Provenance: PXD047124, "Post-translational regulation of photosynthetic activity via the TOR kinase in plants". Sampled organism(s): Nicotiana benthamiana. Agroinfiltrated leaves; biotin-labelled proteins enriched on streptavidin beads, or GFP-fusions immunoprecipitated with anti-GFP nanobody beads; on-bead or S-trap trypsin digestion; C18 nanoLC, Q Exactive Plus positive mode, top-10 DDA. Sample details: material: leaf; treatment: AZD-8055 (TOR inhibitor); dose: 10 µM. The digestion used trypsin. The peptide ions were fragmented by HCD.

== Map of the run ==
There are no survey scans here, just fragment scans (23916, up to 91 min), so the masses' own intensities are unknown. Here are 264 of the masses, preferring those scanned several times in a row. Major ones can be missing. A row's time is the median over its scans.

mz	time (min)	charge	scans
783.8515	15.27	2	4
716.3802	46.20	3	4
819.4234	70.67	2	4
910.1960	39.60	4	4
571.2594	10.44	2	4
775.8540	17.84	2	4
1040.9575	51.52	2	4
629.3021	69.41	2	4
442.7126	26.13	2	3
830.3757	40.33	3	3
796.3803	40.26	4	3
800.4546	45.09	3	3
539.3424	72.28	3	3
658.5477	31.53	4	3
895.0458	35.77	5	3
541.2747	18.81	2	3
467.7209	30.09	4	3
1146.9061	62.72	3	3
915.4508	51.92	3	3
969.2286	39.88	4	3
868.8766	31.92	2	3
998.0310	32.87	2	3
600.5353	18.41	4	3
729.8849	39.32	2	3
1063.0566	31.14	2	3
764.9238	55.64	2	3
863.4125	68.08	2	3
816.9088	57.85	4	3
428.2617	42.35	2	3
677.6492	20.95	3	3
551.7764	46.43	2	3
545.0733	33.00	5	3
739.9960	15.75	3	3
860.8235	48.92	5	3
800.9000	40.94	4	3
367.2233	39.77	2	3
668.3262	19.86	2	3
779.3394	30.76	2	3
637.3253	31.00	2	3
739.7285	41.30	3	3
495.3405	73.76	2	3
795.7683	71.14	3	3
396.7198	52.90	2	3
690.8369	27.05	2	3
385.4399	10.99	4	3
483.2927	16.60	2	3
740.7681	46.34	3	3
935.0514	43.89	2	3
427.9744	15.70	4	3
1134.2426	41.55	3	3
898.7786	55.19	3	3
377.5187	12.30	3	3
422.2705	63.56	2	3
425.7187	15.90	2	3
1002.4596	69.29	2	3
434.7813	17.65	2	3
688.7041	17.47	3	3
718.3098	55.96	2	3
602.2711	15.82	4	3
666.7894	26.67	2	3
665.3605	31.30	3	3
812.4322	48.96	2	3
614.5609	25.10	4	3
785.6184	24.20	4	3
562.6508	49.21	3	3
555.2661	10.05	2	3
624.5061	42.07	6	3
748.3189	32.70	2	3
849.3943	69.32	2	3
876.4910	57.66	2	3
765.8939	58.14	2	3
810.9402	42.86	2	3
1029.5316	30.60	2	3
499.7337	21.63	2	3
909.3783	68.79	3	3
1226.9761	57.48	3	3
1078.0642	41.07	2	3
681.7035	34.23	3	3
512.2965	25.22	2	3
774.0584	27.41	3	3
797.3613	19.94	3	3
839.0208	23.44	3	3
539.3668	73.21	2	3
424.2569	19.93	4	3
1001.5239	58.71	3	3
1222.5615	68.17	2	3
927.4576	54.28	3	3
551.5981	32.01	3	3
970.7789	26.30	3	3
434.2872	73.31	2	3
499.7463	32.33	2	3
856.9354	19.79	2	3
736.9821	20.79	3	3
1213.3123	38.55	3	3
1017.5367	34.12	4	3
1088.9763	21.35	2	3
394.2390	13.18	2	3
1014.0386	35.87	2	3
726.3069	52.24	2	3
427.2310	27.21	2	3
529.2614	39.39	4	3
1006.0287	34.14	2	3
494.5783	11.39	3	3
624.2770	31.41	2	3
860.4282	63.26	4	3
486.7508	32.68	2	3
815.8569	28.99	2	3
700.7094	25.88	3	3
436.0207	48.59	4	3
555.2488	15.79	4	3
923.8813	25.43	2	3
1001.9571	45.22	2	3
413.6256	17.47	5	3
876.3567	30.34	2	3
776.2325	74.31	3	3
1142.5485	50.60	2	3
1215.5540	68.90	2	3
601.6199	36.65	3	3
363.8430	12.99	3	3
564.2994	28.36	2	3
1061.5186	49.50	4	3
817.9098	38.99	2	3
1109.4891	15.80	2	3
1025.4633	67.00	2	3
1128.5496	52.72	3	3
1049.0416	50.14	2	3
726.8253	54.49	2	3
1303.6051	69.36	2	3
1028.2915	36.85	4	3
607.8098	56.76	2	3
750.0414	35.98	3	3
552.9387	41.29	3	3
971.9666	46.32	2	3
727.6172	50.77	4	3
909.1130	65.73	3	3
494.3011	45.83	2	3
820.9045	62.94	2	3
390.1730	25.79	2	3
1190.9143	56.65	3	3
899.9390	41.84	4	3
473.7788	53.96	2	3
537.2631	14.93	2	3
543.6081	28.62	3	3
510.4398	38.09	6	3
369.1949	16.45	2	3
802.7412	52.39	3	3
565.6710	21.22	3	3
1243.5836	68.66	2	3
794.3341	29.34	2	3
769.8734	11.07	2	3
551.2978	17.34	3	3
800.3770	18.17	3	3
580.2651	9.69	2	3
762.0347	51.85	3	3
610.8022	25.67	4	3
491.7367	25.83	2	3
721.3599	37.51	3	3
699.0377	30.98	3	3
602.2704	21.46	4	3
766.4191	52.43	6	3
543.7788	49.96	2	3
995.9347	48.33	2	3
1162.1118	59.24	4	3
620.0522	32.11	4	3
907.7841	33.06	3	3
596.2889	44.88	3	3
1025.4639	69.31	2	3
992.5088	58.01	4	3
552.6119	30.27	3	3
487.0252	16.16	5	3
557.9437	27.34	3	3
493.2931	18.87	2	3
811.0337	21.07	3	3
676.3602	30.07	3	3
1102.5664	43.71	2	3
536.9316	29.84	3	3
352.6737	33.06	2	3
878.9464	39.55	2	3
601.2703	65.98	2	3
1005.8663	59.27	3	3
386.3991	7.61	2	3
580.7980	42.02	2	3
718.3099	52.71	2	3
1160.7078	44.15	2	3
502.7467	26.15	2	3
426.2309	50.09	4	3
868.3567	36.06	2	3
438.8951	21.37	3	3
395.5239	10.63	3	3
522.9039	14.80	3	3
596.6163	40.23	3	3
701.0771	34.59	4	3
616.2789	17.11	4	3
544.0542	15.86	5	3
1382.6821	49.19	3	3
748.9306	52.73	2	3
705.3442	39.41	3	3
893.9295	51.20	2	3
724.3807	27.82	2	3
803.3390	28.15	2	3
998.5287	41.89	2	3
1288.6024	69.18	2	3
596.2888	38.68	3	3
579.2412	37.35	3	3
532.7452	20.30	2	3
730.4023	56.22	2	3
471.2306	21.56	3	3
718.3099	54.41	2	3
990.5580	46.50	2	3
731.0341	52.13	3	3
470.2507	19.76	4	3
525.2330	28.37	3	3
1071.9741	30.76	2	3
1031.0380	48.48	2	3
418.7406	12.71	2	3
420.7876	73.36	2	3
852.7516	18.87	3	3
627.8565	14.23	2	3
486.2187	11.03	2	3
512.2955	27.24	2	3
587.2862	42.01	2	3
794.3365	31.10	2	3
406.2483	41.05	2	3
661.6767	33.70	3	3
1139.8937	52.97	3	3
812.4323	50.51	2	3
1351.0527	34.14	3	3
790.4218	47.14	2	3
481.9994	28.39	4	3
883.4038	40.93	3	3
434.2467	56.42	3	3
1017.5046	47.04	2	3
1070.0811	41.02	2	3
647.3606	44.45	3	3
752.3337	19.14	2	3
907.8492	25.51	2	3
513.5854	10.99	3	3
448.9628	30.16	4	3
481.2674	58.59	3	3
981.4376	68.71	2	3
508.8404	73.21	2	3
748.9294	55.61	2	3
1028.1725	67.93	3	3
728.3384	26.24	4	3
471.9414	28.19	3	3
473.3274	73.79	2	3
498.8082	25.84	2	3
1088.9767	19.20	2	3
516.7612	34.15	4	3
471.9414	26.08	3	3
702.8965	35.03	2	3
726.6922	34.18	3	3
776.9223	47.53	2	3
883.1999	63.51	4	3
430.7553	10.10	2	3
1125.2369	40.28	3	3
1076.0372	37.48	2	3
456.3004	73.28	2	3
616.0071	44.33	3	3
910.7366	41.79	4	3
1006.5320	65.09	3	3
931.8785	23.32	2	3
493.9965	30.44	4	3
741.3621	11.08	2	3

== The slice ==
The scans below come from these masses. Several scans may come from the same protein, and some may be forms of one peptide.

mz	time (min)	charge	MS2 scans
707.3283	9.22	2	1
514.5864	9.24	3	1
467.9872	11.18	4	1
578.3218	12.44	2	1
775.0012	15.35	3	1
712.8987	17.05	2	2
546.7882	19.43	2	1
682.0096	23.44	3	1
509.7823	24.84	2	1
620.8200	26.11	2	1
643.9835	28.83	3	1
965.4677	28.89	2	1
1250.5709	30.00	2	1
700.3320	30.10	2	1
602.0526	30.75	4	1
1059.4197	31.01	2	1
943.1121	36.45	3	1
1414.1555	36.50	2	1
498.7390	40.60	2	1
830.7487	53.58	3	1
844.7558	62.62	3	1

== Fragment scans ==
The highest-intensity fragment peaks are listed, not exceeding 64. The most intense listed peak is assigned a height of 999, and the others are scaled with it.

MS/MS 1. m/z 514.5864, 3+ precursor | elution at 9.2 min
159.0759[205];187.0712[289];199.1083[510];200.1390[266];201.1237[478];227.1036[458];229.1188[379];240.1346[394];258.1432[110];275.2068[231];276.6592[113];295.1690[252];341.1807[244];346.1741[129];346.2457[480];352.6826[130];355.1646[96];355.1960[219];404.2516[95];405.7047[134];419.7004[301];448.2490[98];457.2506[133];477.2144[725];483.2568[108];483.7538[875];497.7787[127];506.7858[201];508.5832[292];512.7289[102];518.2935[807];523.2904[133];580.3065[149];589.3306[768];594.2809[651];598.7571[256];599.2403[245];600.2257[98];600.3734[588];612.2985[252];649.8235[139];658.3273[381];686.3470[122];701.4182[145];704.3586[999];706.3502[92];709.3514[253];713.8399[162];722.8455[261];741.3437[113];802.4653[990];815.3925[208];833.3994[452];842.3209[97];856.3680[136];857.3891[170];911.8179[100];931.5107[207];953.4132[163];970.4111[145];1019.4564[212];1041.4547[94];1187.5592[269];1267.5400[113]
What it could be:
1. PEKPAGEEDAGDAKK: firm, 99%
Protein: Plasminogen activator inhibitor 1 RNA-binding protein-like (LOC104217876, A0A1U7VJK4, Nicotiana sylvestris)
Peak assignments:
704.3586 → y7
518.2935 → y5
589.3306 → y6
477.2144 → b9^2+
594.2809 → y12^2+
199.1083 → a2
346.2457 → y3
227.1036 → b2
833.3994 → y8
240.1346 → internal EK-H2O
658.3273 → y13^2+
419.7004 → b8^2+
508.5832 → precursor-H2O^3+
187.0712 → internal GE
1187.5592 → y12
200.1390 → internal AK
722.8455 → y14^2+
598.7571 → b12^2+
709.3514 → b7
295.1690 → y6^2+
275.2068 → y2
355.1960 → b3
1019.4564 → y10
815.3925 → y8-H2O
159.0759 → internal GE-CO
953.4132 → b9
713.8399 → y14-H2O^2+
580.3065 → b6
649.8235 → y13-NH3^2+
523.2904 → b5
352.6826 → y7^2+
346.1741 → b7-H2O^2+
686.3470 → y7-H2O
1267.5400 → b13
258.1432 → internal EK
512.7289 → b10^2+

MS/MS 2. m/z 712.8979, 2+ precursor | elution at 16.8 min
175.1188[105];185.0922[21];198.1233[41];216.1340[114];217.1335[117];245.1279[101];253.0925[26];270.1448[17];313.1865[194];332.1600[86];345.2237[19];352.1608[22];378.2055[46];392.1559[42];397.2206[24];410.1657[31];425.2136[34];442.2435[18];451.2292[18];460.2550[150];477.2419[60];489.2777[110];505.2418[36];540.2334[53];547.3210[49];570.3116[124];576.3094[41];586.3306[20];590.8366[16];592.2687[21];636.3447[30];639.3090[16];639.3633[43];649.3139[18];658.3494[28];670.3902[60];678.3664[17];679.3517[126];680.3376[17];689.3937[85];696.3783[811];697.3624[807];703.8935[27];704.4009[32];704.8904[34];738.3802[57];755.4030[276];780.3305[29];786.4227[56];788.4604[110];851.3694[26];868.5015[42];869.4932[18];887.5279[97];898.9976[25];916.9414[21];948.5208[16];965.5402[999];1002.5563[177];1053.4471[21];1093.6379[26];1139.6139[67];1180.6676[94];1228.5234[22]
What it could be:
1. FPSKPLPPSEAVR: firm, 99%
Protein: Plasminogen activator inhibitor 1 RNA-binding protein-like (LOC104217876, A0A1U7VJK4, Nicotiana sylvestris)
Peak assignments:
965.5402 → y9
755.4030 → y7
313.1865 → internal PSK
460.2550 → b4
217.1335 → a2
175.1188 → y1
245.1279 → b2
1180.6676 → y11
332.1600 → b3
670.3902 → b6
738.3802 → y7-NH3
547.3210 → y10^2+
378.2055 → y7^2+
639.3633 → y12^2+
576.3094 → b11^2+
704.4009 → precursor-H2O^2+ isotope
658.3494 → y6
703.8935 → precursor-H2O^2+
1093.6379 → y10
345.2237 → y3
442.2435 → b4-H2O
948.5208 → y9-NH3
590.8366 → y11^2+

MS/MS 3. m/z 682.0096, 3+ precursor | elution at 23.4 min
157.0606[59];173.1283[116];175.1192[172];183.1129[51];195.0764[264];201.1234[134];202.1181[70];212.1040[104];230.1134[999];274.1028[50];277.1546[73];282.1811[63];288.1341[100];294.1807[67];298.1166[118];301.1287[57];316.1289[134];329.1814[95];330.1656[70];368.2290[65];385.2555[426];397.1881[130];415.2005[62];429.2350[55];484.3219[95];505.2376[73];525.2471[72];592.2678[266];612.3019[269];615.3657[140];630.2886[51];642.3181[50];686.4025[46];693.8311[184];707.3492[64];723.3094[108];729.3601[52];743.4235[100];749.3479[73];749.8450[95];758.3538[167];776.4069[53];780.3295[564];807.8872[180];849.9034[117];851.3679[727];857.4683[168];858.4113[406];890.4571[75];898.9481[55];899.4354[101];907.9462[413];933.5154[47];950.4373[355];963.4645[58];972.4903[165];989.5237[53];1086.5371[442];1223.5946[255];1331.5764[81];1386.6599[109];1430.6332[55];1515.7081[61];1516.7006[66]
What it could be:
1. TQVTVEYHNDNGAMVPLR: good, 90%
Protein: S-adenosylmethionine synthase (LOC104223225, A0A1U7W6T8, Nicotiana sylvestris)
Peak assignments:
230.1134 → b2
1086.5371 → y10
385.2555 → y3
907.9462 → y16^2+
858.4113 → y15^2+
612.3019 → y11^2+
1223.5946 → y11
693.8311 → y12^2+
807.8872 → y14^2+
175.1192 → y1
857.4683 → y8
758.3538 → y13^2+
972.4903 → y9
615.3657 → y5
201.1234 → internal VT
849.9034 → y15-NH3^2+
173.1283 → internal VT-CO
1386.6599 → y12
212.1040 → b2-H2O
899.4354 → y16-NH3^2+
743.4235 → y7
749.8450 → y13-NH3^2+
484.3219 → y4
329.1814 → b3
749.3479 → y13-H2O^2+
202.1181 → a2
330.1656 → internal TVE
1516.7006 → y13 isotope
368.2290 → y3-NH3
1515.7081 → y13
963.4645 → y17-NH3^2+
301.1287 → internal YH
429.2350 → y8^2+
898.9481 → y16-H2O^2+
183.1129 → internal VT-H2O
686.4025 → y6

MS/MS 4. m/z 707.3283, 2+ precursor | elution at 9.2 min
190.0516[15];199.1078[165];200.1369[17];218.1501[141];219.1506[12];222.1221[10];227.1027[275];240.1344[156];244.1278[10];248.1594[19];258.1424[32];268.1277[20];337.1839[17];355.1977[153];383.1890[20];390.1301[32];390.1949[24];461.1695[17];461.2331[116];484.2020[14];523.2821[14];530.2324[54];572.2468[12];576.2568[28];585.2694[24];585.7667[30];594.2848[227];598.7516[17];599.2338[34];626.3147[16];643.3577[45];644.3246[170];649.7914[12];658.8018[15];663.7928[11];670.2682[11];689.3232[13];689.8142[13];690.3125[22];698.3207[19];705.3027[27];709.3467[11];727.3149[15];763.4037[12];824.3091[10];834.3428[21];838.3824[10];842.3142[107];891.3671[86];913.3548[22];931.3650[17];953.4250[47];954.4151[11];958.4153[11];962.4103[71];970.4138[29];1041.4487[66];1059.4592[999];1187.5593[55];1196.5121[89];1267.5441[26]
Against scan 1, the neutral mass is about 128.10 Da lighter. The peaks in common include scan 1's b2, b3, b5, b7, b9, b12^2+ and b13. Shifted by that mass: scan 1's y3 to 218.1501 (y2 here), y5 to 390.1949 (y4 here), y6 to 461.2331 (y5 here), y7 to 576.2568 (y6 here), y8 to 705.3027 (y7 here).
What it could be:
1. PEKPAGEEDAGDAK: firm, 99%
Protein: Plasminogen activator inhibitor 1 RNA-binding protein-like (LOC104217876, A0A1U7VJK4, Nicotiana sylvestris)
Peak assignments:
1059.4592 → y11
227.1027 → b2
594.2848 → y12^2+
199.1078 → a2
240.1344 → internal EK-H2O
355.1977 → b3
218.1501 → y2
461.2331 → y5
1196.5121 → b12
891.3671 → y9
962.4103 → y10
1041.4487 → y11-H2O
1187.5593 → y12
530.2324 → y11^2+
953.4250 → b9
599.2338 → internal PAGEED
258.1424 → internal EK
585.7667 → y12-NH3^2+
576.2568 → y6
705.3027 → y7
1267.5441 → b13
390.1949 → y4
585.2694 → y12-H2O^2+
834.3428 → y8
698.3207 → precursor-H2O^2+
337.1839 → b3-H2O
598.7516 → b12^2+
658.8018 → y13^2+
484.2020 → internal PAGEE
523.2821 → b5
649.7914 → y13-H2O^2+
709.3467 → b7
838.3824 → b8

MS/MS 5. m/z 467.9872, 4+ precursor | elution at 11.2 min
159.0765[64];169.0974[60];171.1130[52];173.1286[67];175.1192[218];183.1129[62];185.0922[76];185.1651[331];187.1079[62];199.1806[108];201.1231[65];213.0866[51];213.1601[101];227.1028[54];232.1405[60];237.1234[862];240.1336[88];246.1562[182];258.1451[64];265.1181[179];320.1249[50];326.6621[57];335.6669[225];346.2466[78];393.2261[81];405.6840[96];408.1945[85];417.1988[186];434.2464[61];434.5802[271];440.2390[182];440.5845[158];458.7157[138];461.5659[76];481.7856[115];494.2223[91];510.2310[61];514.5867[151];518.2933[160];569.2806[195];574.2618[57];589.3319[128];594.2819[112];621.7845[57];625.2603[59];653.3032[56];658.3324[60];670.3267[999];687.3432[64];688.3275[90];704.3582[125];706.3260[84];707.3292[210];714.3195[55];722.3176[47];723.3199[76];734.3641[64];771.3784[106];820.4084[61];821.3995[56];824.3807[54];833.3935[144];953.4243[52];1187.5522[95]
Relative to scan 1, this peptide measures about 327.18 Da heavier. Recurring here: scan 1's y3, y5, y6, y7, y8, y12, y12^2+ and y13^2+.
What it could be:
1. IVDPEKPAGEEDAGDAKK: firm, 99%
Protein: Plasminogen activator inhibitor 1 RNA-binding protein-like (LOC104217876, A0A1U7VJK4, Nicotiana sylvestris)
Peak assignments:
185.1651 → a2
417.1988 → y8^2+
518.2933 → y5
514.5867 → y15^3+
833.3935 → y8
589.3319 → y6
704.3582 → y7
594.2819 → y12^2+
771.3784 → y15^2+
213.1601 → b2
1187.5522 → y12
408.1945 → y8-H2O^2+
346.2466 → y3
510.2310 → y10^2+
658.3324 → y13^2+

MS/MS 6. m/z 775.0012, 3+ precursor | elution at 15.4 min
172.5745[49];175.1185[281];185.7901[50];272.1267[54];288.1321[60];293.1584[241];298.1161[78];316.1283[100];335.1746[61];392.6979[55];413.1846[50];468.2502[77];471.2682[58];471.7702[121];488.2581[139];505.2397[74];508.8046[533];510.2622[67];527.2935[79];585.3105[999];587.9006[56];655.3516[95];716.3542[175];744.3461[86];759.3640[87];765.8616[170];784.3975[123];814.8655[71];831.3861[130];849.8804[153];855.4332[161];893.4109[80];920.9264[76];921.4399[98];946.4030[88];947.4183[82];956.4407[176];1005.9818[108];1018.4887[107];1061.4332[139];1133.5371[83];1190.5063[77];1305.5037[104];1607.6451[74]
What it could be:
1. KQQAAQEAYDEDDDMPGGAQR: firm, 99%
Protein: a variant or close relative of DnaJ protein homolog isoform X1 (LOC107793424, A0AC58SG24, Nicotiana tabacum)
Peak assignments:
585.3105 → y6
175.1185 → y1
293.1584 → y6^2+
716.3542 → y7
855.4332 → b8
1061.4332 → y10
488.2581 → y5
831.3861 → y8
784.3975 → b7
1018.4887 → b9
1305.5037 → y12
655.3516 → b6
946.4030 → y9
527.2935 → b5
1607.6451 → b14
510.2622 → b5-NH3
392.6979 → b7^2+

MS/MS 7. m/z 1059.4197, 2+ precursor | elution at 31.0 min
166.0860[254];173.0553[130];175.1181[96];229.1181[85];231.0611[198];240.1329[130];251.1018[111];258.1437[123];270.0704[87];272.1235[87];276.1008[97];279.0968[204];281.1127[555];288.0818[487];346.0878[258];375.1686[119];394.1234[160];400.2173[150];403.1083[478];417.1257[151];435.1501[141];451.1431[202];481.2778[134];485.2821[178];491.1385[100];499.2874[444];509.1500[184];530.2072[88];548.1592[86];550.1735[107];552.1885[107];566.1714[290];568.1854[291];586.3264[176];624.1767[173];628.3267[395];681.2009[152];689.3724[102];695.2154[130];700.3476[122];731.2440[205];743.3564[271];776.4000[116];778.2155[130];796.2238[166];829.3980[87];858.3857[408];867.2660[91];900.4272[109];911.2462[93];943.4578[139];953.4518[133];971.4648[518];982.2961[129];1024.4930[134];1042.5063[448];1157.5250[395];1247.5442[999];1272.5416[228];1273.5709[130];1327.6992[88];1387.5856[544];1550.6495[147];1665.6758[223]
What it could be:
1. AAEKVEDDLADDDYDGDDF: firm, 99%
Protein: WW domain-containing protein C11B10.08 (LOC104246628, A0A1U7Y9J2, Nicotiana sylvestris)
Peak assignments:
281.1127 → y2
1387.5856 → b13
971.4648 → b9
288.0818 → internal DGD
403.1083 → internal DGDD
1042.5063 → b10
499.2874 → b5
858.3857 → b8
1157.5250 → b11
628.3267 → b6
568.1854 → y5
743.3564 → b7
346.0878 → internal DDD
166.0860 → y1
1272.5416 → b12
1665.6758 → b15
731.2440 → y6
279.0968 → internal DY
451.1431 → internal DYDG
231.0611 → internal DD
509.1500 → internal DDDY
394.1234 → internal DDY
417.1257 → internal ADDD
400.2173 → b4
1550.6495 → b14
435.1501 → y4-H2O
481.2778 → b5-H2O
1024.4930 → b10-H2O
953.4518 → b9-H2O
240.1329 → internal EK-H2O
173.0553 → internal DG
258.1437 → internal EK
251.1018 → internal DY-CO
550.1735 → y5-H2O
272.1235 → b3
229.1181 → internal VE

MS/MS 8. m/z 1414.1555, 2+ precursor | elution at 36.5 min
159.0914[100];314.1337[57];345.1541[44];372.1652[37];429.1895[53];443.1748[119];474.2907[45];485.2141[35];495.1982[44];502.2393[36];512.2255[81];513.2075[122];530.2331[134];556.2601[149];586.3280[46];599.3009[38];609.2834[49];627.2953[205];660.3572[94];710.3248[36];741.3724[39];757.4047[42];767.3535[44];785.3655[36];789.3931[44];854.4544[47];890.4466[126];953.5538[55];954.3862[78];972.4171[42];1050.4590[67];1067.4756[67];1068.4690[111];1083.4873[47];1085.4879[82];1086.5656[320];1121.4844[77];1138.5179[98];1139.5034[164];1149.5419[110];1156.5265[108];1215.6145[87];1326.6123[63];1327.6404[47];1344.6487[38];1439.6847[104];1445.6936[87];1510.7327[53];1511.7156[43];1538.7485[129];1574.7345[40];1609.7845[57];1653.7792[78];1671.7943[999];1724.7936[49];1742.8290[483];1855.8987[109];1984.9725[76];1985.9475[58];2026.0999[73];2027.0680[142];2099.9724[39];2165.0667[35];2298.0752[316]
What it could be:
1. ANWGTPTDEIAPETEEPVTEGEKIVD: firm, 99%
Protein: Plasminogen activator inhibitor 1 RNA-binding protein-like (LOC104217876, A0A1U7VJK4, Nicotiana sylvestris)
Peak assignments:
1671.7943 → y15
1742.8290 → y16
1086.5656 → y10
2298.0752 → y21
627.2953 → b6
1139.5034 → b11-NH3
556.2601 → internal PTDEI
530.2331 → b5
890.4466 → y8
513.2075 → b5-NH3
443.1748 → internal PTDE
1068.4690 → b10-NH3
1149.5419 → y21^2+
1855.8987 → y17
1156.5265 → b11
159.0914 → imm(W)
1138.5179 → b11-H2O
660.3572 → y6
1215.6145 → y11
1445.6936 → y13
1085.4879 → b10
512.2255 → b5-H2O
1653.7792 → y15-H2O
954.3862 → b9-H2O
1984.9725 → y18
1067.4756 → b10-H2O
314.1337 → internal PTD
429.1895 → b4
609.2834 → b6-H2O
1724.7936 → y16-H2O
1327.6404 → y12-NH3
474.2907 → y4
789.3931 → y7
345.1541 → internal WGT
972.4171 → b9
1574.7345 → y14
2099.9724 → y19
1344.6487 → y12
372.1652 → b3
710.3248 → b7-H2O
502.2393 → a5

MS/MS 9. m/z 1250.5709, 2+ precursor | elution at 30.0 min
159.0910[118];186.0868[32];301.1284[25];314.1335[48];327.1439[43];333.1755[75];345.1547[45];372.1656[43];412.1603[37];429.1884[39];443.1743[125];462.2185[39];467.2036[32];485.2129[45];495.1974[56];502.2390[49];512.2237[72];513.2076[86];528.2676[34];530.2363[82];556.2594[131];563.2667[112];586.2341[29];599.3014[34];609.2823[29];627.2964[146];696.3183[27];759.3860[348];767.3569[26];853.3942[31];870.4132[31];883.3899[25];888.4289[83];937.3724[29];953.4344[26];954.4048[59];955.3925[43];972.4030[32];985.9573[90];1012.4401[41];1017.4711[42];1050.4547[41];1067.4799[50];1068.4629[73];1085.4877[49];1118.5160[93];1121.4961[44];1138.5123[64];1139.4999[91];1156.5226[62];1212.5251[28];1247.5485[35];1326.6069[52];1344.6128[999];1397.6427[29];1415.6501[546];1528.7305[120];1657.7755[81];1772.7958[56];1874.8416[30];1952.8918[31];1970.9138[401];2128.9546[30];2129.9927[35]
Relative to scan 8, this peptide measures about 327.17 Da lighter. Shared peaks include that scan's b3, b4, b5, b9, b10 and b11. Shifted by that mass: that scan's y7 to 462.2185 (y4 here), y8 to 563.2667 (y5 here), y10 to 759.3860 (y7 here), y11 to 888.4289 (y8 here), y12 to 1017.4711 (y9 here).
What it could be:
1. ANWGTPTDEIAPETEEPVTEGEK: firm, 99%
Protein: Plasminogen activator inhibitor 1 RNA-binding protein-like (LOC104217876, A0A1U7VJK4, Nicotiana sylvestris)
Peak assignments:
1344.6128 → y12
1415.6501 → y13
1970.9138 → y18
759.3860 → y7
627.2964 → internal PTDEIA
556.2594 → internal PTDEI
443.1743 → internal PTDE
1528.7305 → y14
159.0910 → imm(W)
563.2667 → y5
1118.5160 → y10
1139.4999 → b11-NH3
985.9573 → y18^2+
513.2076 → b5-NH3
888.4289 → y8
530.2363 → b5
1657.7755 → y15
333.1755 → y3
1068.4629 → b10-NH3
512.2237 → b5-H2O
1138.5123 → b11-H2O
1156.5226 → b11
1772.7958 → y16
1326.6069 → y12-H2O
1067.4799 → b10-H2O
1085.4877 → b10
502.2390 → a5
314.1335 → internal PTD
345.1547 → internal WGT
327.1439 → internal WGT-H2O
372.1656 → b3
1017.4711 → y9
429.1884 → b4
462.2185 → y4
412.1603 → b4-NH3
186.0868 → b2
972.4030 → b9
870.4132 → y8-H2O
1952.8918 → y18-H2O
2128.9546 → y20
586.2341 → internal PETEE
609.2823 → b6-H2O
1397.6427 → y13-H2O
301.1284 → internal NW

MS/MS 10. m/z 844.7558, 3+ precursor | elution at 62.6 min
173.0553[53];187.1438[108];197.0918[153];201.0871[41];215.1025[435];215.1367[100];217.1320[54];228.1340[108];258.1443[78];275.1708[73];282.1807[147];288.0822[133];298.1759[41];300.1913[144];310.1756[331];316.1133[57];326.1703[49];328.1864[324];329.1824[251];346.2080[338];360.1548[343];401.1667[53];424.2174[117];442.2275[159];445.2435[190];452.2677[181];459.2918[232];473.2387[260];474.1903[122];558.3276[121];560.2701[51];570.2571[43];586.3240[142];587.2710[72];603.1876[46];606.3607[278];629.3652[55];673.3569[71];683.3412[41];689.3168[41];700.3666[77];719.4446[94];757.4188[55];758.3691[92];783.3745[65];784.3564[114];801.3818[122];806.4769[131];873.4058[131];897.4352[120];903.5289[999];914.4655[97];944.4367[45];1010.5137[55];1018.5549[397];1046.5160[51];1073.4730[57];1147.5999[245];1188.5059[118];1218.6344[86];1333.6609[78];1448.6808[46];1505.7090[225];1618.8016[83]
What it could be:
1. (ac)-ATLNPFDLLGDDAEDPSLFIAQK: firm, 99%
Protein: Plasminogen activator inhibitor 1 RNA-binding protein-like (LOC104217876, A0A1U7VJK4, Nicotiana sylvestris)
Peak assignments:
903.5289 → y8
215.1025 → b2
1018.5549 → y9
360.1548 → internal PFD
346.2080 → y3
310.1756 → b3-H2O
328.1864 → b3
606.3607 → y5
473.2387 → internal PFDL
329.1824 → y3-NH3
1147.5999 → y10
459.2918 → y4
1505.7090 → y14
445.2435 → internal PSLF
452.2677 → y8^2+
442.2275 → b4
197.0918 → b2-H2O
300.1913 → a3
586.3240 → internal PFDLL
288.0822 → internal GDD
806.4769 → y7
801.3818 → b7
558.3276 → internal PSLFI
897.4352 → b8-NH3
424.2174 → b4-H2O
784.3564 → b7-NH3
228.1340 → internal LN
187.1438 → internal TL-CO
215.1367 → internal TL
914.4655 → b8
719.4446 → y6
1218.6344 → y11
1618.8016 → y15
1333.6609 → y12
258.1443 → y2-NH3
275.1708 → y2
316.1133 → internal DAE
1010.5137 → b9-NH3
629.3652 → internal PSLFIA
401.1667 → internal LGDD
173.0553 → internal GD
1448.6808 → y13
298.1759 → internal PSL
201.0871 → internal AE

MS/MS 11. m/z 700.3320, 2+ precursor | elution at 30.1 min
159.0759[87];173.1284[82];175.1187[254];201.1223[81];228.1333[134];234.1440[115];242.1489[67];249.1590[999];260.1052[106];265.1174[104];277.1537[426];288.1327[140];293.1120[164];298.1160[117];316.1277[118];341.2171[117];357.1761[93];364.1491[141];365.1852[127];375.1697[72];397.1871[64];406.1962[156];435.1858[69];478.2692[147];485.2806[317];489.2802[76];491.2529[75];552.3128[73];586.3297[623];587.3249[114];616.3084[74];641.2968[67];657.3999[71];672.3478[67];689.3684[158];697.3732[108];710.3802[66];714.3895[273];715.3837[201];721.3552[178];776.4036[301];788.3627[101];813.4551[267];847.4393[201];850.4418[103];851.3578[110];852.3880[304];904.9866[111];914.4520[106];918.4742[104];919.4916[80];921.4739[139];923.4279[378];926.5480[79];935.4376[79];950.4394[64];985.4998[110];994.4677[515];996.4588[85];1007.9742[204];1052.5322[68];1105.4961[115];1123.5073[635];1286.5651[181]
What it could be:
1. IYEAAMNELMSK: firm, 99%
Protein: Pectin acetylesterase (LOC104250167, A0A1U7YLV4, Nicotiana sylvestris)
Peak assignments:
249.1590 → a2
1123.5073 → y10
994.4677 → y9
277.1537 → b2
923.4279 → y8
852.3880 → y7
1286.5651 → y11
721.3552 → y6
406.1962 → b3
478.2692 → y4
364.1491 → internal YEA
365.1852 → y3
1105.4961 → y10-H2O
234.1440 → y2
357.1761 → internal NEL
435.1858 → internal YEAA

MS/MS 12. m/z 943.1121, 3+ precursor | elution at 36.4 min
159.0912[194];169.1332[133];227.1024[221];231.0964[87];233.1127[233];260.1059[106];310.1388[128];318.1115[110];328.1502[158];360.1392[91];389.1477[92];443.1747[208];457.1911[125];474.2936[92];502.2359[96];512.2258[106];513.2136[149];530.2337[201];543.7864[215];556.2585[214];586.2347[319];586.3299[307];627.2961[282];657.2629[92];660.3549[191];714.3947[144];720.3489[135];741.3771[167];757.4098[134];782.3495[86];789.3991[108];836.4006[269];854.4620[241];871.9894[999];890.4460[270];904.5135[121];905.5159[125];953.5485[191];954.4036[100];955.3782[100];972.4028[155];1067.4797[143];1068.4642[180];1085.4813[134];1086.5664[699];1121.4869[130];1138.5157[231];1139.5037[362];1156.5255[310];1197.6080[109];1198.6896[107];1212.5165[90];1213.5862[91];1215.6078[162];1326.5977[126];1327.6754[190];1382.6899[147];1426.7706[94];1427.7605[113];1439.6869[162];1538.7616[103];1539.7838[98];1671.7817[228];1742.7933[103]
Same neutral mass as scan 8, at another charge and at about the same time. The peaks in common include that scan's b11, y4, y6, y7, y8, y10, y11 and y15.
What it could be:
1. ANWGTPTDEIAPETEEPVTEGEKIVD: good, 90%
Protein: Plasminogen activator inhibitor 1 RNA-binding protein-like (LOC104217876, A0A1U7VJK4, Nicotiana sylvestris)
Peak assignments:
1086.5664 → y10
1139.5037 → b11-NH3
586.2347 → internal PETEE
1156.5255 → b11
627.2961 → internal PTDEIA
890.4460 → y8
836.4006 → y15^2+
233.1127 → y2
1138.5157 → b11-H2O
1671.7817 → y15
227.1024 → internal PE
543.7864 → y10^2+
556.2585 → internal PTDEI
443.1747 → internal PTDE
530.2337 → b5
159.0912 → imm(W)
660.3549 → y6
1068.4642 → b10-NH3
1215.6078 → y11
328.1502 → internal PET
972.4028 → b9
513.2136 → b5-NH3
1067.4797 → b10-H2O
1085.4813 → b10
310.1388 → internal PET-H2O
457.1911 → internal PETE
1197.6080 → y11-H2O
789.3991 → y7
512.2258 → b5-H2O
955.3782 → b9-NH3
502.2359 → a5
474.2936 → y4
360.1392 → internal ETE
231.0964 → internal ET

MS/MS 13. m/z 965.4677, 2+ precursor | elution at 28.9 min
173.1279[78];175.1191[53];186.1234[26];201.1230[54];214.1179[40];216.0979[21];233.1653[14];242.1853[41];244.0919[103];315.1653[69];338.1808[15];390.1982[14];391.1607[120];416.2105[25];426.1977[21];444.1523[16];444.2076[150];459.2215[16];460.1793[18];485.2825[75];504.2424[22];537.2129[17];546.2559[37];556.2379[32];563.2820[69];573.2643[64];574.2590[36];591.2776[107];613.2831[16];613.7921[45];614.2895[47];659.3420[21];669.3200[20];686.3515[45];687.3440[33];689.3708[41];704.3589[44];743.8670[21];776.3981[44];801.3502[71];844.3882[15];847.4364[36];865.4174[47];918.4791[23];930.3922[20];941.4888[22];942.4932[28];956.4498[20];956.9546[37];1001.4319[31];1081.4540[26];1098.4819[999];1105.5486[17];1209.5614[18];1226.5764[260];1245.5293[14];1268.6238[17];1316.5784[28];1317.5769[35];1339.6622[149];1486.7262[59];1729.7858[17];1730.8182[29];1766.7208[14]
What it could be:
1. SINEFLKPAEGENYYR: firm, 99%
Protein: Plasminogen activator inhibitor 1 RNA-binding protein-like (LOC104217876, A0A1U7VJK4, Nicotiana sylvestris)
Peak assignments:
1098.4819 → y9
1226.5764 → y10
444.2076 → b4
1339.6622 → y11
391.1607 → internal NEF
591.2776 → b5
244.0919 → internal NE
173.1279 → a2
801.3502 → y6
315.1653 → b3
563.2820 → a5
573.2643 → b5-H2O
1486.7262 → y12
201.1230 → b2
175.1191 → y1
614.2895 → y10^2+ isotope
865.4174 → y14^2+
686.3515 → b6-H2O
613.7921 → y10^2+
704.3589 → b6
242.1853 → internal LK
956.9546 → precursor-NH3^2+
1001.4319 → y8
1081.4540 → y9-NH3
416.2105 → a4
504.2424 → internal INEF
426.1977 → b4-H2O
216.0979 → internal NE-CO
743.8670 → y12^2+
930.3922 → y7
338.1808 → y2
390.1982 → internal EFL

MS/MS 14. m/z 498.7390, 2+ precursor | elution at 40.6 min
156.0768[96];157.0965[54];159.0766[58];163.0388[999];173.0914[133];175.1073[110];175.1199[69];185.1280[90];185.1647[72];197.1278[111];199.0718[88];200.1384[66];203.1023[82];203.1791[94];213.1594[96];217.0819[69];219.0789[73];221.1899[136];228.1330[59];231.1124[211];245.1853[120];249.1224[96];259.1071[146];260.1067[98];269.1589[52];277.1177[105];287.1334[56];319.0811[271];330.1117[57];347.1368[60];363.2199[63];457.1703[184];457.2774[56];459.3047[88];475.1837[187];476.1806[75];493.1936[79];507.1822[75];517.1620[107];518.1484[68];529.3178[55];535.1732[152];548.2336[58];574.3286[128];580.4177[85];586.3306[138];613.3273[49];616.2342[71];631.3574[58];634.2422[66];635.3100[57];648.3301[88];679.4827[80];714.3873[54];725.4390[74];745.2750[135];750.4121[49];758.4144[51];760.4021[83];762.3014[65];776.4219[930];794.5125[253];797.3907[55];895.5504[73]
What it could be:
1. EFESMQLL: tentative, 40%
2. anything else: tentative, 60%
Protein: Plasminogen activator inhibitor 1 RNA-binding protein-like (LOC104217876, A0A1U7VJK4, Nicotiana sylvestris), if the peptide is right
Peak assignments:
475.1837 → b4-H2O
259.1071 → b2-H2O
245.1853 → y2
277.1177 → b2
249.1224 → a2
493.1936 → b4

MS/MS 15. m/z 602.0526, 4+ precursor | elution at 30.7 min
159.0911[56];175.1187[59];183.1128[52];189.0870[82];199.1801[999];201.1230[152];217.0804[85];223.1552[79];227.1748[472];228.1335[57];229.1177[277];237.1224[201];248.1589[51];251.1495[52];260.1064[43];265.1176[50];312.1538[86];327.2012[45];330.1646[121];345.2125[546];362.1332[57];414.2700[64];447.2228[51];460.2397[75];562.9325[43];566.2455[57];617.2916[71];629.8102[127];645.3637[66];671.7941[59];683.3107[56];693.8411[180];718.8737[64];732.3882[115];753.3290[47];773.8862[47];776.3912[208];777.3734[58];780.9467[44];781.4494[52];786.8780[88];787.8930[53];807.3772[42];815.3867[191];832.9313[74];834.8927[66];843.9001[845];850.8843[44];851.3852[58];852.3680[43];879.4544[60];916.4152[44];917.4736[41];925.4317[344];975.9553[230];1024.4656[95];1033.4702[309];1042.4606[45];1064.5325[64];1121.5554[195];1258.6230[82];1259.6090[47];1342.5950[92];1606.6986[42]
What it could be:
1. IIIDTYGGWGAHGGGAFSGKDPTK: firm, 99%
Protein: S-adenosylmethionine synthase (LOC104223225, A0A1U7W6T8, Nicotiana sylvestris)
Peak assignments:
199.1801 → a2
843.9001 → y18^2+
345.2125 → y3
227.1748 → b2
925.4317 → y19^2+
1033.4702 → y21^2+
229.1177 → internal ID
975.9553 → y20^2+
237.1224 → internal TY-CO
1121.5554 → y12
815.3867 → y17^2+
693.8411 → y15^2+
201.1230 → internal ID-CO
629.8102 → y13^2+
330.1646 → internal IDT
732.3882 → y7
1024.4656 → y21-H2O^2+
786.8780 → y16^2+
312.1538 → internal IDT-H2O
217.0804 → internal DT
189.0870 → internal DT-CO
1258.6230 → y13
460.2397 → y4
617.2916 → y19^3+
834.8927 → y18-H2O^2+
1064.5325 → y11
879.4544 → y8
159.0911 → imm(W)
248.1589 → y2
265.1176 → internal TY
327.2012 → y3-H2O
562.9325 → y18^3+

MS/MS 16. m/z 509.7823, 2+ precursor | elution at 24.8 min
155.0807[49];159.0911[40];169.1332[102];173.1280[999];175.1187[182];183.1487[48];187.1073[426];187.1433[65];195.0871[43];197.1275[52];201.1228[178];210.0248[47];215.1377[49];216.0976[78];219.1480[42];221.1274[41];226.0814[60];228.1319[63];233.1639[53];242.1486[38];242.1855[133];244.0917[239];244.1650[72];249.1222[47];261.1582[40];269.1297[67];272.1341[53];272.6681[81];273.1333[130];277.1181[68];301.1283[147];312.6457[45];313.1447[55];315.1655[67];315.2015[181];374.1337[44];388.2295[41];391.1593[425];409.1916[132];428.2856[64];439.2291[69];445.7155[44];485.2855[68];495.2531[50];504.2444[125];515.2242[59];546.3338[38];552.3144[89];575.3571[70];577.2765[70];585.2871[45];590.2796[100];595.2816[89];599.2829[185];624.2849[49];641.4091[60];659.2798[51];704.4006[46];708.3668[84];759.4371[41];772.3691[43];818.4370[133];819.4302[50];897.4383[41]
Against scan 13, this peptide measures about 911.37 Da lighter. Shared peaks include scan 13's b2 and b3. Shifted by that mass: scan 13's y9 to 187.1073 (y2 here), y10 to 315.2015 (y3 here), y11 to 428.2856 (y4 here), y12 to 575.3571 (y5 here).
What it could be:
1. SINEFLKPA: firm, 99%
Protein: Plasminogen activator inhibitor 1 RNA-binding protein-like (LOC104217876, A0A1U7VJK4, Nicotiana sylvestris)
Peak assignments:
173.1280 → a2
187.1073 → y2
391.1593 → internal NEF
315.2015 → y3
201.1228 → b2
818.4370 → y7
504.2444 → internal INEF
575.3571 → y5
315.1655 → b3
428.2856 → y4
704.4006 → y6

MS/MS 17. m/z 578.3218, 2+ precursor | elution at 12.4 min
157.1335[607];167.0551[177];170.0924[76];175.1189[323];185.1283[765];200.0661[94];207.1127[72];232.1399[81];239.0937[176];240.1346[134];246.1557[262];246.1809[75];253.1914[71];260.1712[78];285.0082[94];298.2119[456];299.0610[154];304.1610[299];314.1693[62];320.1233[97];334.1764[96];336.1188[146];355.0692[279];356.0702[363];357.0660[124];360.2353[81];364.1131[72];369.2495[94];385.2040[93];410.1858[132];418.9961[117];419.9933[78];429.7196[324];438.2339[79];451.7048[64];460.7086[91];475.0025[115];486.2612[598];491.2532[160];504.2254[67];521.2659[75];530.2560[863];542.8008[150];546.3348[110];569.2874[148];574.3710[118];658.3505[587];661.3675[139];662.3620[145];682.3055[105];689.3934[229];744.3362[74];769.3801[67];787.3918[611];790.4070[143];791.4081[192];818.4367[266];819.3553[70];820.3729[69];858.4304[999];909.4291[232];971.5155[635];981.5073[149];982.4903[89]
What it could be:
1. ALLAQ(deam)KPEER: firm, 99%
Protein: Plasminogen activator inhibitor 1 RNA-binding protein-like (LOC104217876, A0A1U7VJK4, Nicotiana sylvestris)
Peak assignments:
858.4304 → y7
530.2560 → y4
185.1283 → b2
971.5155 → y8
787.3918 → y6
157.1335 → a2
486.2612 → y8^2+
658.3505 → y5
298.2119 → b3
429.7196 → y7^2+
175.1189 → y1
304.1610 → y2
542.8008 → y9^2+
369.2495 → b4
769.3801 → y6-H2O
314.1693 → internal LAQ(deam)

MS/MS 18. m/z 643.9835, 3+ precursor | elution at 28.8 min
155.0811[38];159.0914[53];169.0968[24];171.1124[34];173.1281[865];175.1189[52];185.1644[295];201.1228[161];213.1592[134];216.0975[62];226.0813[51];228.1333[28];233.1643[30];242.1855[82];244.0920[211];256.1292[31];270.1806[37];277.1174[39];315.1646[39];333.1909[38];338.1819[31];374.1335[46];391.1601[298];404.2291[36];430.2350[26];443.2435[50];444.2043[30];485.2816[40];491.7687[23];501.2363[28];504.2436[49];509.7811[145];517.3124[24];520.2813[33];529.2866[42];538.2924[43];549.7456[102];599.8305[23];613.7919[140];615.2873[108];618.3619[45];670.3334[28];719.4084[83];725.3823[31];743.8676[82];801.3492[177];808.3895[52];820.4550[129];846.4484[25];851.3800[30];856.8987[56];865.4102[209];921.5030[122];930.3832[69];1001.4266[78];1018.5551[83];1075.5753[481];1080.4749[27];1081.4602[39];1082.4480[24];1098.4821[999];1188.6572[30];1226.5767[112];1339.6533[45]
The same neutral mass as scan 13, in a different charge state and at about the same time. Recurring here: scan 13's y6, y8, y9, y10, y10^2+, y11, y12^2+ and y14^2+.
What it could be:
1. SINEFLKPAEGENYYR: firm, 99%
Protein: Plasminogen activator inhibitor 1 RNA-binding protein-like (LOC104217876, A0A1U7VJK4, Nicotiana sylvestris)
Peak assignments:
1098.4821 → y9
173.1281 → a2
391.1601 → internal NEF
244.0920 → internal NE
865.4102 → y14^2+
801.3492 → y6
201.1228 → b2
613.7919 → y10^2+
1226.5767 → y10
615.2873 → y4
549.7456 → y9^2+
743.8676 → y12^2+
242.1855 → internal LK
1001.4266 → y8
216.0975 → internal NE-CO
856.8987 → y14-NH3^2+
808.3895 → y13^2+
175.1189 → y1
226.0813 → internal NE-H2O
504.2436 → internal INEF
1339.6533 → y11
277.1174 → internal EF
315.1646 → b3
1081.4602 → y9-NH3
338.1819 → y2
444.2043 → b4
228.1333 → internal IN
670.3334 → y11^2+
1080.4749 → y9-H2O
169.0968 → internal PA
491.7687 → b9-H2O^2+

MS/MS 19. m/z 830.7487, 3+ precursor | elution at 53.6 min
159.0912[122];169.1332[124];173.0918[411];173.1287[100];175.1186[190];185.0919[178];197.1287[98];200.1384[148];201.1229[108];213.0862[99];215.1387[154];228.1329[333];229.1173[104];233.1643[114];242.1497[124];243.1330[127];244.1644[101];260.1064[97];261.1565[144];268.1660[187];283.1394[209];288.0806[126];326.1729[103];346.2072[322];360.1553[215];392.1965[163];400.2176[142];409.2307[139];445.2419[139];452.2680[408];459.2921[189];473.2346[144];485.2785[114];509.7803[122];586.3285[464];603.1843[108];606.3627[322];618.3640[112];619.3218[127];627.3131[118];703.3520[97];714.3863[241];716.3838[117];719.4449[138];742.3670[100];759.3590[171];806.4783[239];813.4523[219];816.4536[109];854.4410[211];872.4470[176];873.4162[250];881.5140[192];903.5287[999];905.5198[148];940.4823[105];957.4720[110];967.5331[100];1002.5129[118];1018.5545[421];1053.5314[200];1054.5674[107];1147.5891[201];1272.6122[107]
Relative to scan 10, this peptide measures about 42.02 Da lighter. Shared peaks include that scan's y4, y5, y6, y7, y8, y8^2+, y9 and y10. Shifted by that mass: scan 10's b7 to 759.3590, b8 to 872.4470.
What it could be:
1. ATLNPFDLLGDDAEDPSLFIAQK: firm, 99%
Protein: Plasminogen activator inhibitor 1 RNA-binding protein-like (LOC104217876, A0A1U7VJK4, Nicotiana sylvestris)
Peak assignments:
903.5287 → y8
1018.5545 → y9
173.0918 → b2
452.2680 → y8^2+
228.1329 → internal LN
606.3627 → y5
346.2072 → y3
806.4783 → y7
360.1553 → internal PFD
854.4410 → b8-H2O
1147.5891 → y10
459.2921 → y4
268.1660 → b3-H2O
185.0919 → internal PS
872.4470 → b8
759.3590 → b7
215.1387 → internal TL
200.1384 → internal LN-CO
400.2176 → b4
445.2419 → internal PSLF
719.4449 → y6
288.0806 → internal GDD
509.7803 → y9^2+
627.3131 → b6-NH3
201.1229 → internal SL
1272.6122 → b12
229.1173 → internal DL
173.1287 → internal SL-CO
967.5331 → b9-H2O
213.0862 → internal DP
197.1287 → internal TL-H2O

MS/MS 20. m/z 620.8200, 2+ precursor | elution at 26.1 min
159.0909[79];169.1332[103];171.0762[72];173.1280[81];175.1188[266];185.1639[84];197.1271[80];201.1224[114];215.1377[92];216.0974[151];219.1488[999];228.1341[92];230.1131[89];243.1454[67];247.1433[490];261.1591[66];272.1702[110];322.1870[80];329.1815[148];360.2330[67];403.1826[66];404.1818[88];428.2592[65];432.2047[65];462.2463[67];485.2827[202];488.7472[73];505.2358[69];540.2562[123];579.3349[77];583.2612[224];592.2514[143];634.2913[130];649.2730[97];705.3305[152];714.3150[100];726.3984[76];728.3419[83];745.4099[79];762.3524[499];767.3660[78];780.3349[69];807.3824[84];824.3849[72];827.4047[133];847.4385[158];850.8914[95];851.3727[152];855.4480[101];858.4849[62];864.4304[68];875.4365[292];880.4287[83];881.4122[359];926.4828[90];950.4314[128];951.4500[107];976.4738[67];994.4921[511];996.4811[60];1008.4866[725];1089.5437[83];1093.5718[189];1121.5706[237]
What it could be:
1. FVIGGPHGDAGLT: firm, 99%
Protein: S-adenosylmethionine synthase (LOC104223225, A0A1U7W6T8, Nicotiana sylvestris) (or a close relative)
Peak assignments:
219.1488 → a2
1008.4866 → b11
994.4921 → y11
247.1433 → b2
881.4122 → y10
1121.5706 → b12
1093.5718 → a12
215.1377 → y2-H2O
228.1341 → internal IGG
880.4287 → b9
767.3660 → y8
488.7472 → y11-H2O^2+
824.3849 → y9
976.4738 → y11-H2O
432.2047 → y10-H2O^2+

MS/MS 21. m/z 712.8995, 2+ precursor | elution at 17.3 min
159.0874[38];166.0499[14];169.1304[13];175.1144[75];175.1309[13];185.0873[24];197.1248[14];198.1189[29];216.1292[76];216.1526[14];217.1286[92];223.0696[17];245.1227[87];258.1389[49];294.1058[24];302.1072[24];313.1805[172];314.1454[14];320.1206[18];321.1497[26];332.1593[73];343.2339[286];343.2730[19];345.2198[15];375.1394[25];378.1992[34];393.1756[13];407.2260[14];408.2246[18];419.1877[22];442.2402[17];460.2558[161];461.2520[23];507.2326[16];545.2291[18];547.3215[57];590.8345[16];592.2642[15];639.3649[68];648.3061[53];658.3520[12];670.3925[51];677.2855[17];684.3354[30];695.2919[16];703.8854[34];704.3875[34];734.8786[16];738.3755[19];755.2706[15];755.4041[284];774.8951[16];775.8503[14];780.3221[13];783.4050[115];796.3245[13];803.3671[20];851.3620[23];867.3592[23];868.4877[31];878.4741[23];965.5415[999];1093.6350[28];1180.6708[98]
The same precursor as scan 2. Shared peaks include that scan's y6, y7, y9, y10, y10^2+, y11, y11^2+ and y12^2+.
What it could be:
1. FPSKPLPPSEAVR: firm, 99%
Protein: Plasminogen activator inhibitor 1 RNA-binding protein-like (LOC104217876, A0A1U7VJK4, Nicotiana sylvestris)
Peak assignments:
965.5415 → y9
755.4041 → y7
460.2558 → b4
1180.6708 → y11
332.1593 → b3
639.3649 → y12^2+
547.3215 → y10^2+
670.3925 → b6
704.3875 → precursor-NH3^2+
868.4877 → y8
1093.6350 → y10
738.3755 → y7-NH3
442.2402 → b4-H2O
590.8345 → y11^2+
658.3520 → y6

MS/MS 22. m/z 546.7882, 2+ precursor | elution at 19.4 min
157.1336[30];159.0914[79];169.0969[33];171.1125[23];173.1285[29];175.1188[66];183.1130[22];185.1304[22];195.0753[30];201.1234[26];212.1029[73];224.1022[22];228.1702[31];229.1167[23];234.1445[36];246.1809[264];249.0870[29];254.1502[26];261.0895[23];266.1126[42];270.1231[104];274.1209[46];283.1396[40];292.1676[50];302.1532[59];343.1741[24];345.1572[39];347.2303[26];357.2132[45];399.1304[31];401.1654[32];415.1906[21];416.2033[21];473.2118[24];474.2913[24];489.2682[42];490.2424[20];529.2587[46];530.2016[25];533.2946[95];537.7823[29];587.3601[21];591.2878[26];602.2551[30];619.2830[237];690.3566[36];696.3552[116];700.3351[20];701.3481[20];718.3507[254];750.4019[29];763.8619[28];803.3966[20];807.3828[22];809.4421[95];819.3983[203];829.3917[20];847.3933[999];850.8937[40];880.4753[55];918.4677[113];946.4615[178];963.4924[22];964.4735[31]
What it could be:
1. (ac)-GSRFEVEVK: firm, 99%
Protein: WW domain-containing protein C11B10.08 (LOC104246628, A0A1U7Y9J2, Nicotiana sylvestris)
Peak assignments:
847.3933 → b7
246.1809 → y2
718.3507 → b6
619.2830 → b5
819.3983 → a7
946.4615 → b8
918.4677 → a8
357.2132 → y3-H2O
690.3566 → a6
228.1702 → y2-H2O
602.2551 → b5-NH3
537.7823 → precursor-H2O^2+
750.4019 → y6
591.2878 → a5
201.1234 → internal EV-CO
343.1741 → b3
474.2913 → y4
473.2118 → b4-NH3
229.1167 → internal EV
415.1906 → b7-H2O^2+
700.3351 → b6-H2O
490.2424 → b4

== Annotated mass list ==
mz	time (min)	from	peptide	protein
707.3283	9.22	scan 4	PEKPAGEEDAGDAK	Plasminogen activator inhibitor 1 RNA-binding protein-like (A0A1U7VJK4)
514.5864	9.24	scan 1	PEKPAGEEDAGDAKK	Plasminogen activator inhibitor 1 RNA-binding protein-like (A0A1U7VJK4)
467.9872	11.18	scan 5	IVDPEKPAGEEDAGDAKK	Plasminogen activator inhibitor 1 RNA-binding protein-like (A0A1U7VJK4)
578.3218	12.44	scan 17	ALLAQ(deam)KPEER	Plasminogen activator inhibitor 1 RNA-binding protein-like (A0A1U7VJK4)
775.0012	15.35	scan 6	KQQAAQEAYDEDDDMPGGAQR	a variant or close relative of DnaJ protein homolog isoform X1 (A0AC58SG24)
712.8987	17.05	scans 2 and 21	FPSKPLPPSEAVR	Plasminogen activator inhibitor 1 RNA-binding protein-like (A0A1U7VJK4)
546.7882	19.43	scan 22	(ac)-GSRFEVEVK	WW domain-containing protein C11B10.08 (A0A1U7Y9J2)
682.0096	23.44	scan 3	TQVTVEYHNDNGAMVPLR	S-adenosylmethionine synthase (A0A1U7W6T8)
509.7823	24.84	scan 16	SINEFLKPA	Plasminogen activator inhibitor 1 RNA-binding protein-like (A0A1U7VJK4)
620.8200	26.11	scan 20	FVIGGPHGDAGLT	S-adenosylmethionine synthase (A0A1U7W6T8) (or a close relative)
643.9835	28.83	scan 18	SINEFLKPAEGENYYR	Plasminogen activator inhibitor 1 RNA-binding protein-like (A0A1U7VJK4)
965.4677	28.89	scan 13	SINEFLKPAEGENYYR	Plasminogen activator inhibitor 1 RNA-binding protein-like (A0A1U7VJK4)
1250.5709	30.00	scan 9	ANWGTPTDEIAPETEEPVTEGEK	Plasminogen activator inhibitor 1 RNA-binding protein-like (A0A1U7VJK4)
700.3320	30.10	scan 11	IYEAAMNELMSK	Pectin acetylesterase (A0A1U7YLV4)
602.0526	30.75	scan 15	IIIDTYGGWGAHGGGAFSGKDPTK	S-adenosylmethionine synthase (A0A1U7W6T8)
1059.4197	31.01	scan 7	AAEKVEDDLADDDYDGDDF	WW domain-containing protein C11B10.08 (A0A1U7Y9J2)
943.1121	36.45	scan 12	ANWGTPTDEIAPETEEPVTEGEKIVD	Plasminogen activator inhibitor 1 RNA-binding protein-like (A0A1U7VJK4)
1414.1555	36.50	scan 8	ANWGTPTDEIAPETEEPVTEGEKIVD	Plasminogen activator inhibitor 1 RNA-binding protein-like (A0A1U7VJK4)
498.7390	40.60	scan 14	EFESMQLL (only a guess)	Plasminogen activator inhibitor 1 RNA-binding protein-like (A0A1U7VJK4), if the peptide is right
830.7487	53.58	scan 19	ATLNPFDLLGDDAEDPSLFIAQK	Plasminogen activator inhibitor 1 RNA-binding protein-like (A0A1U7VJK4)
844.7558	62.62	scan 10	(ac)-ATLNPFDLLGDDAEDPSLFIAQK	Plasminogen activator inhibitor 1 RNA-binding protein-like (A0A1U7VJK4)

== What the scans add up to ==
- Scans 1, 2, 4, 5, 8, 9, 10, 12, 13, 16, 17, 18, 19 and 21: 10 peptides of Plasminogen activator inhibitor 1 RNA-binding protein-like (LOC104217876, A0A1U7VJK4, Nicotiana sylvestris). These scans cover residues 2-24, 51-63, 182-222, 254-263 and 309-324 of its 369 residues. Scan 14 may belong here too.
- Scans 3, 15 and 20: 3 peptides of S-adenosylmethionine synthase (LOC104223225, A0A1U7W6T8, Nicotiana sylvestris). These scans cover residues 170-187, 238-250 and 254-277 of its 393 residues. 1 of the peptides could also come from a close relative.
- Scans 7 and 22: 2 peptides of WW domain-containing protein C11B10.08 (LOC104246628, A0A1U7Y9J2, Nicotiana sylvestris). These scans cover residues 2-10 and 290-308 of its 308 residues.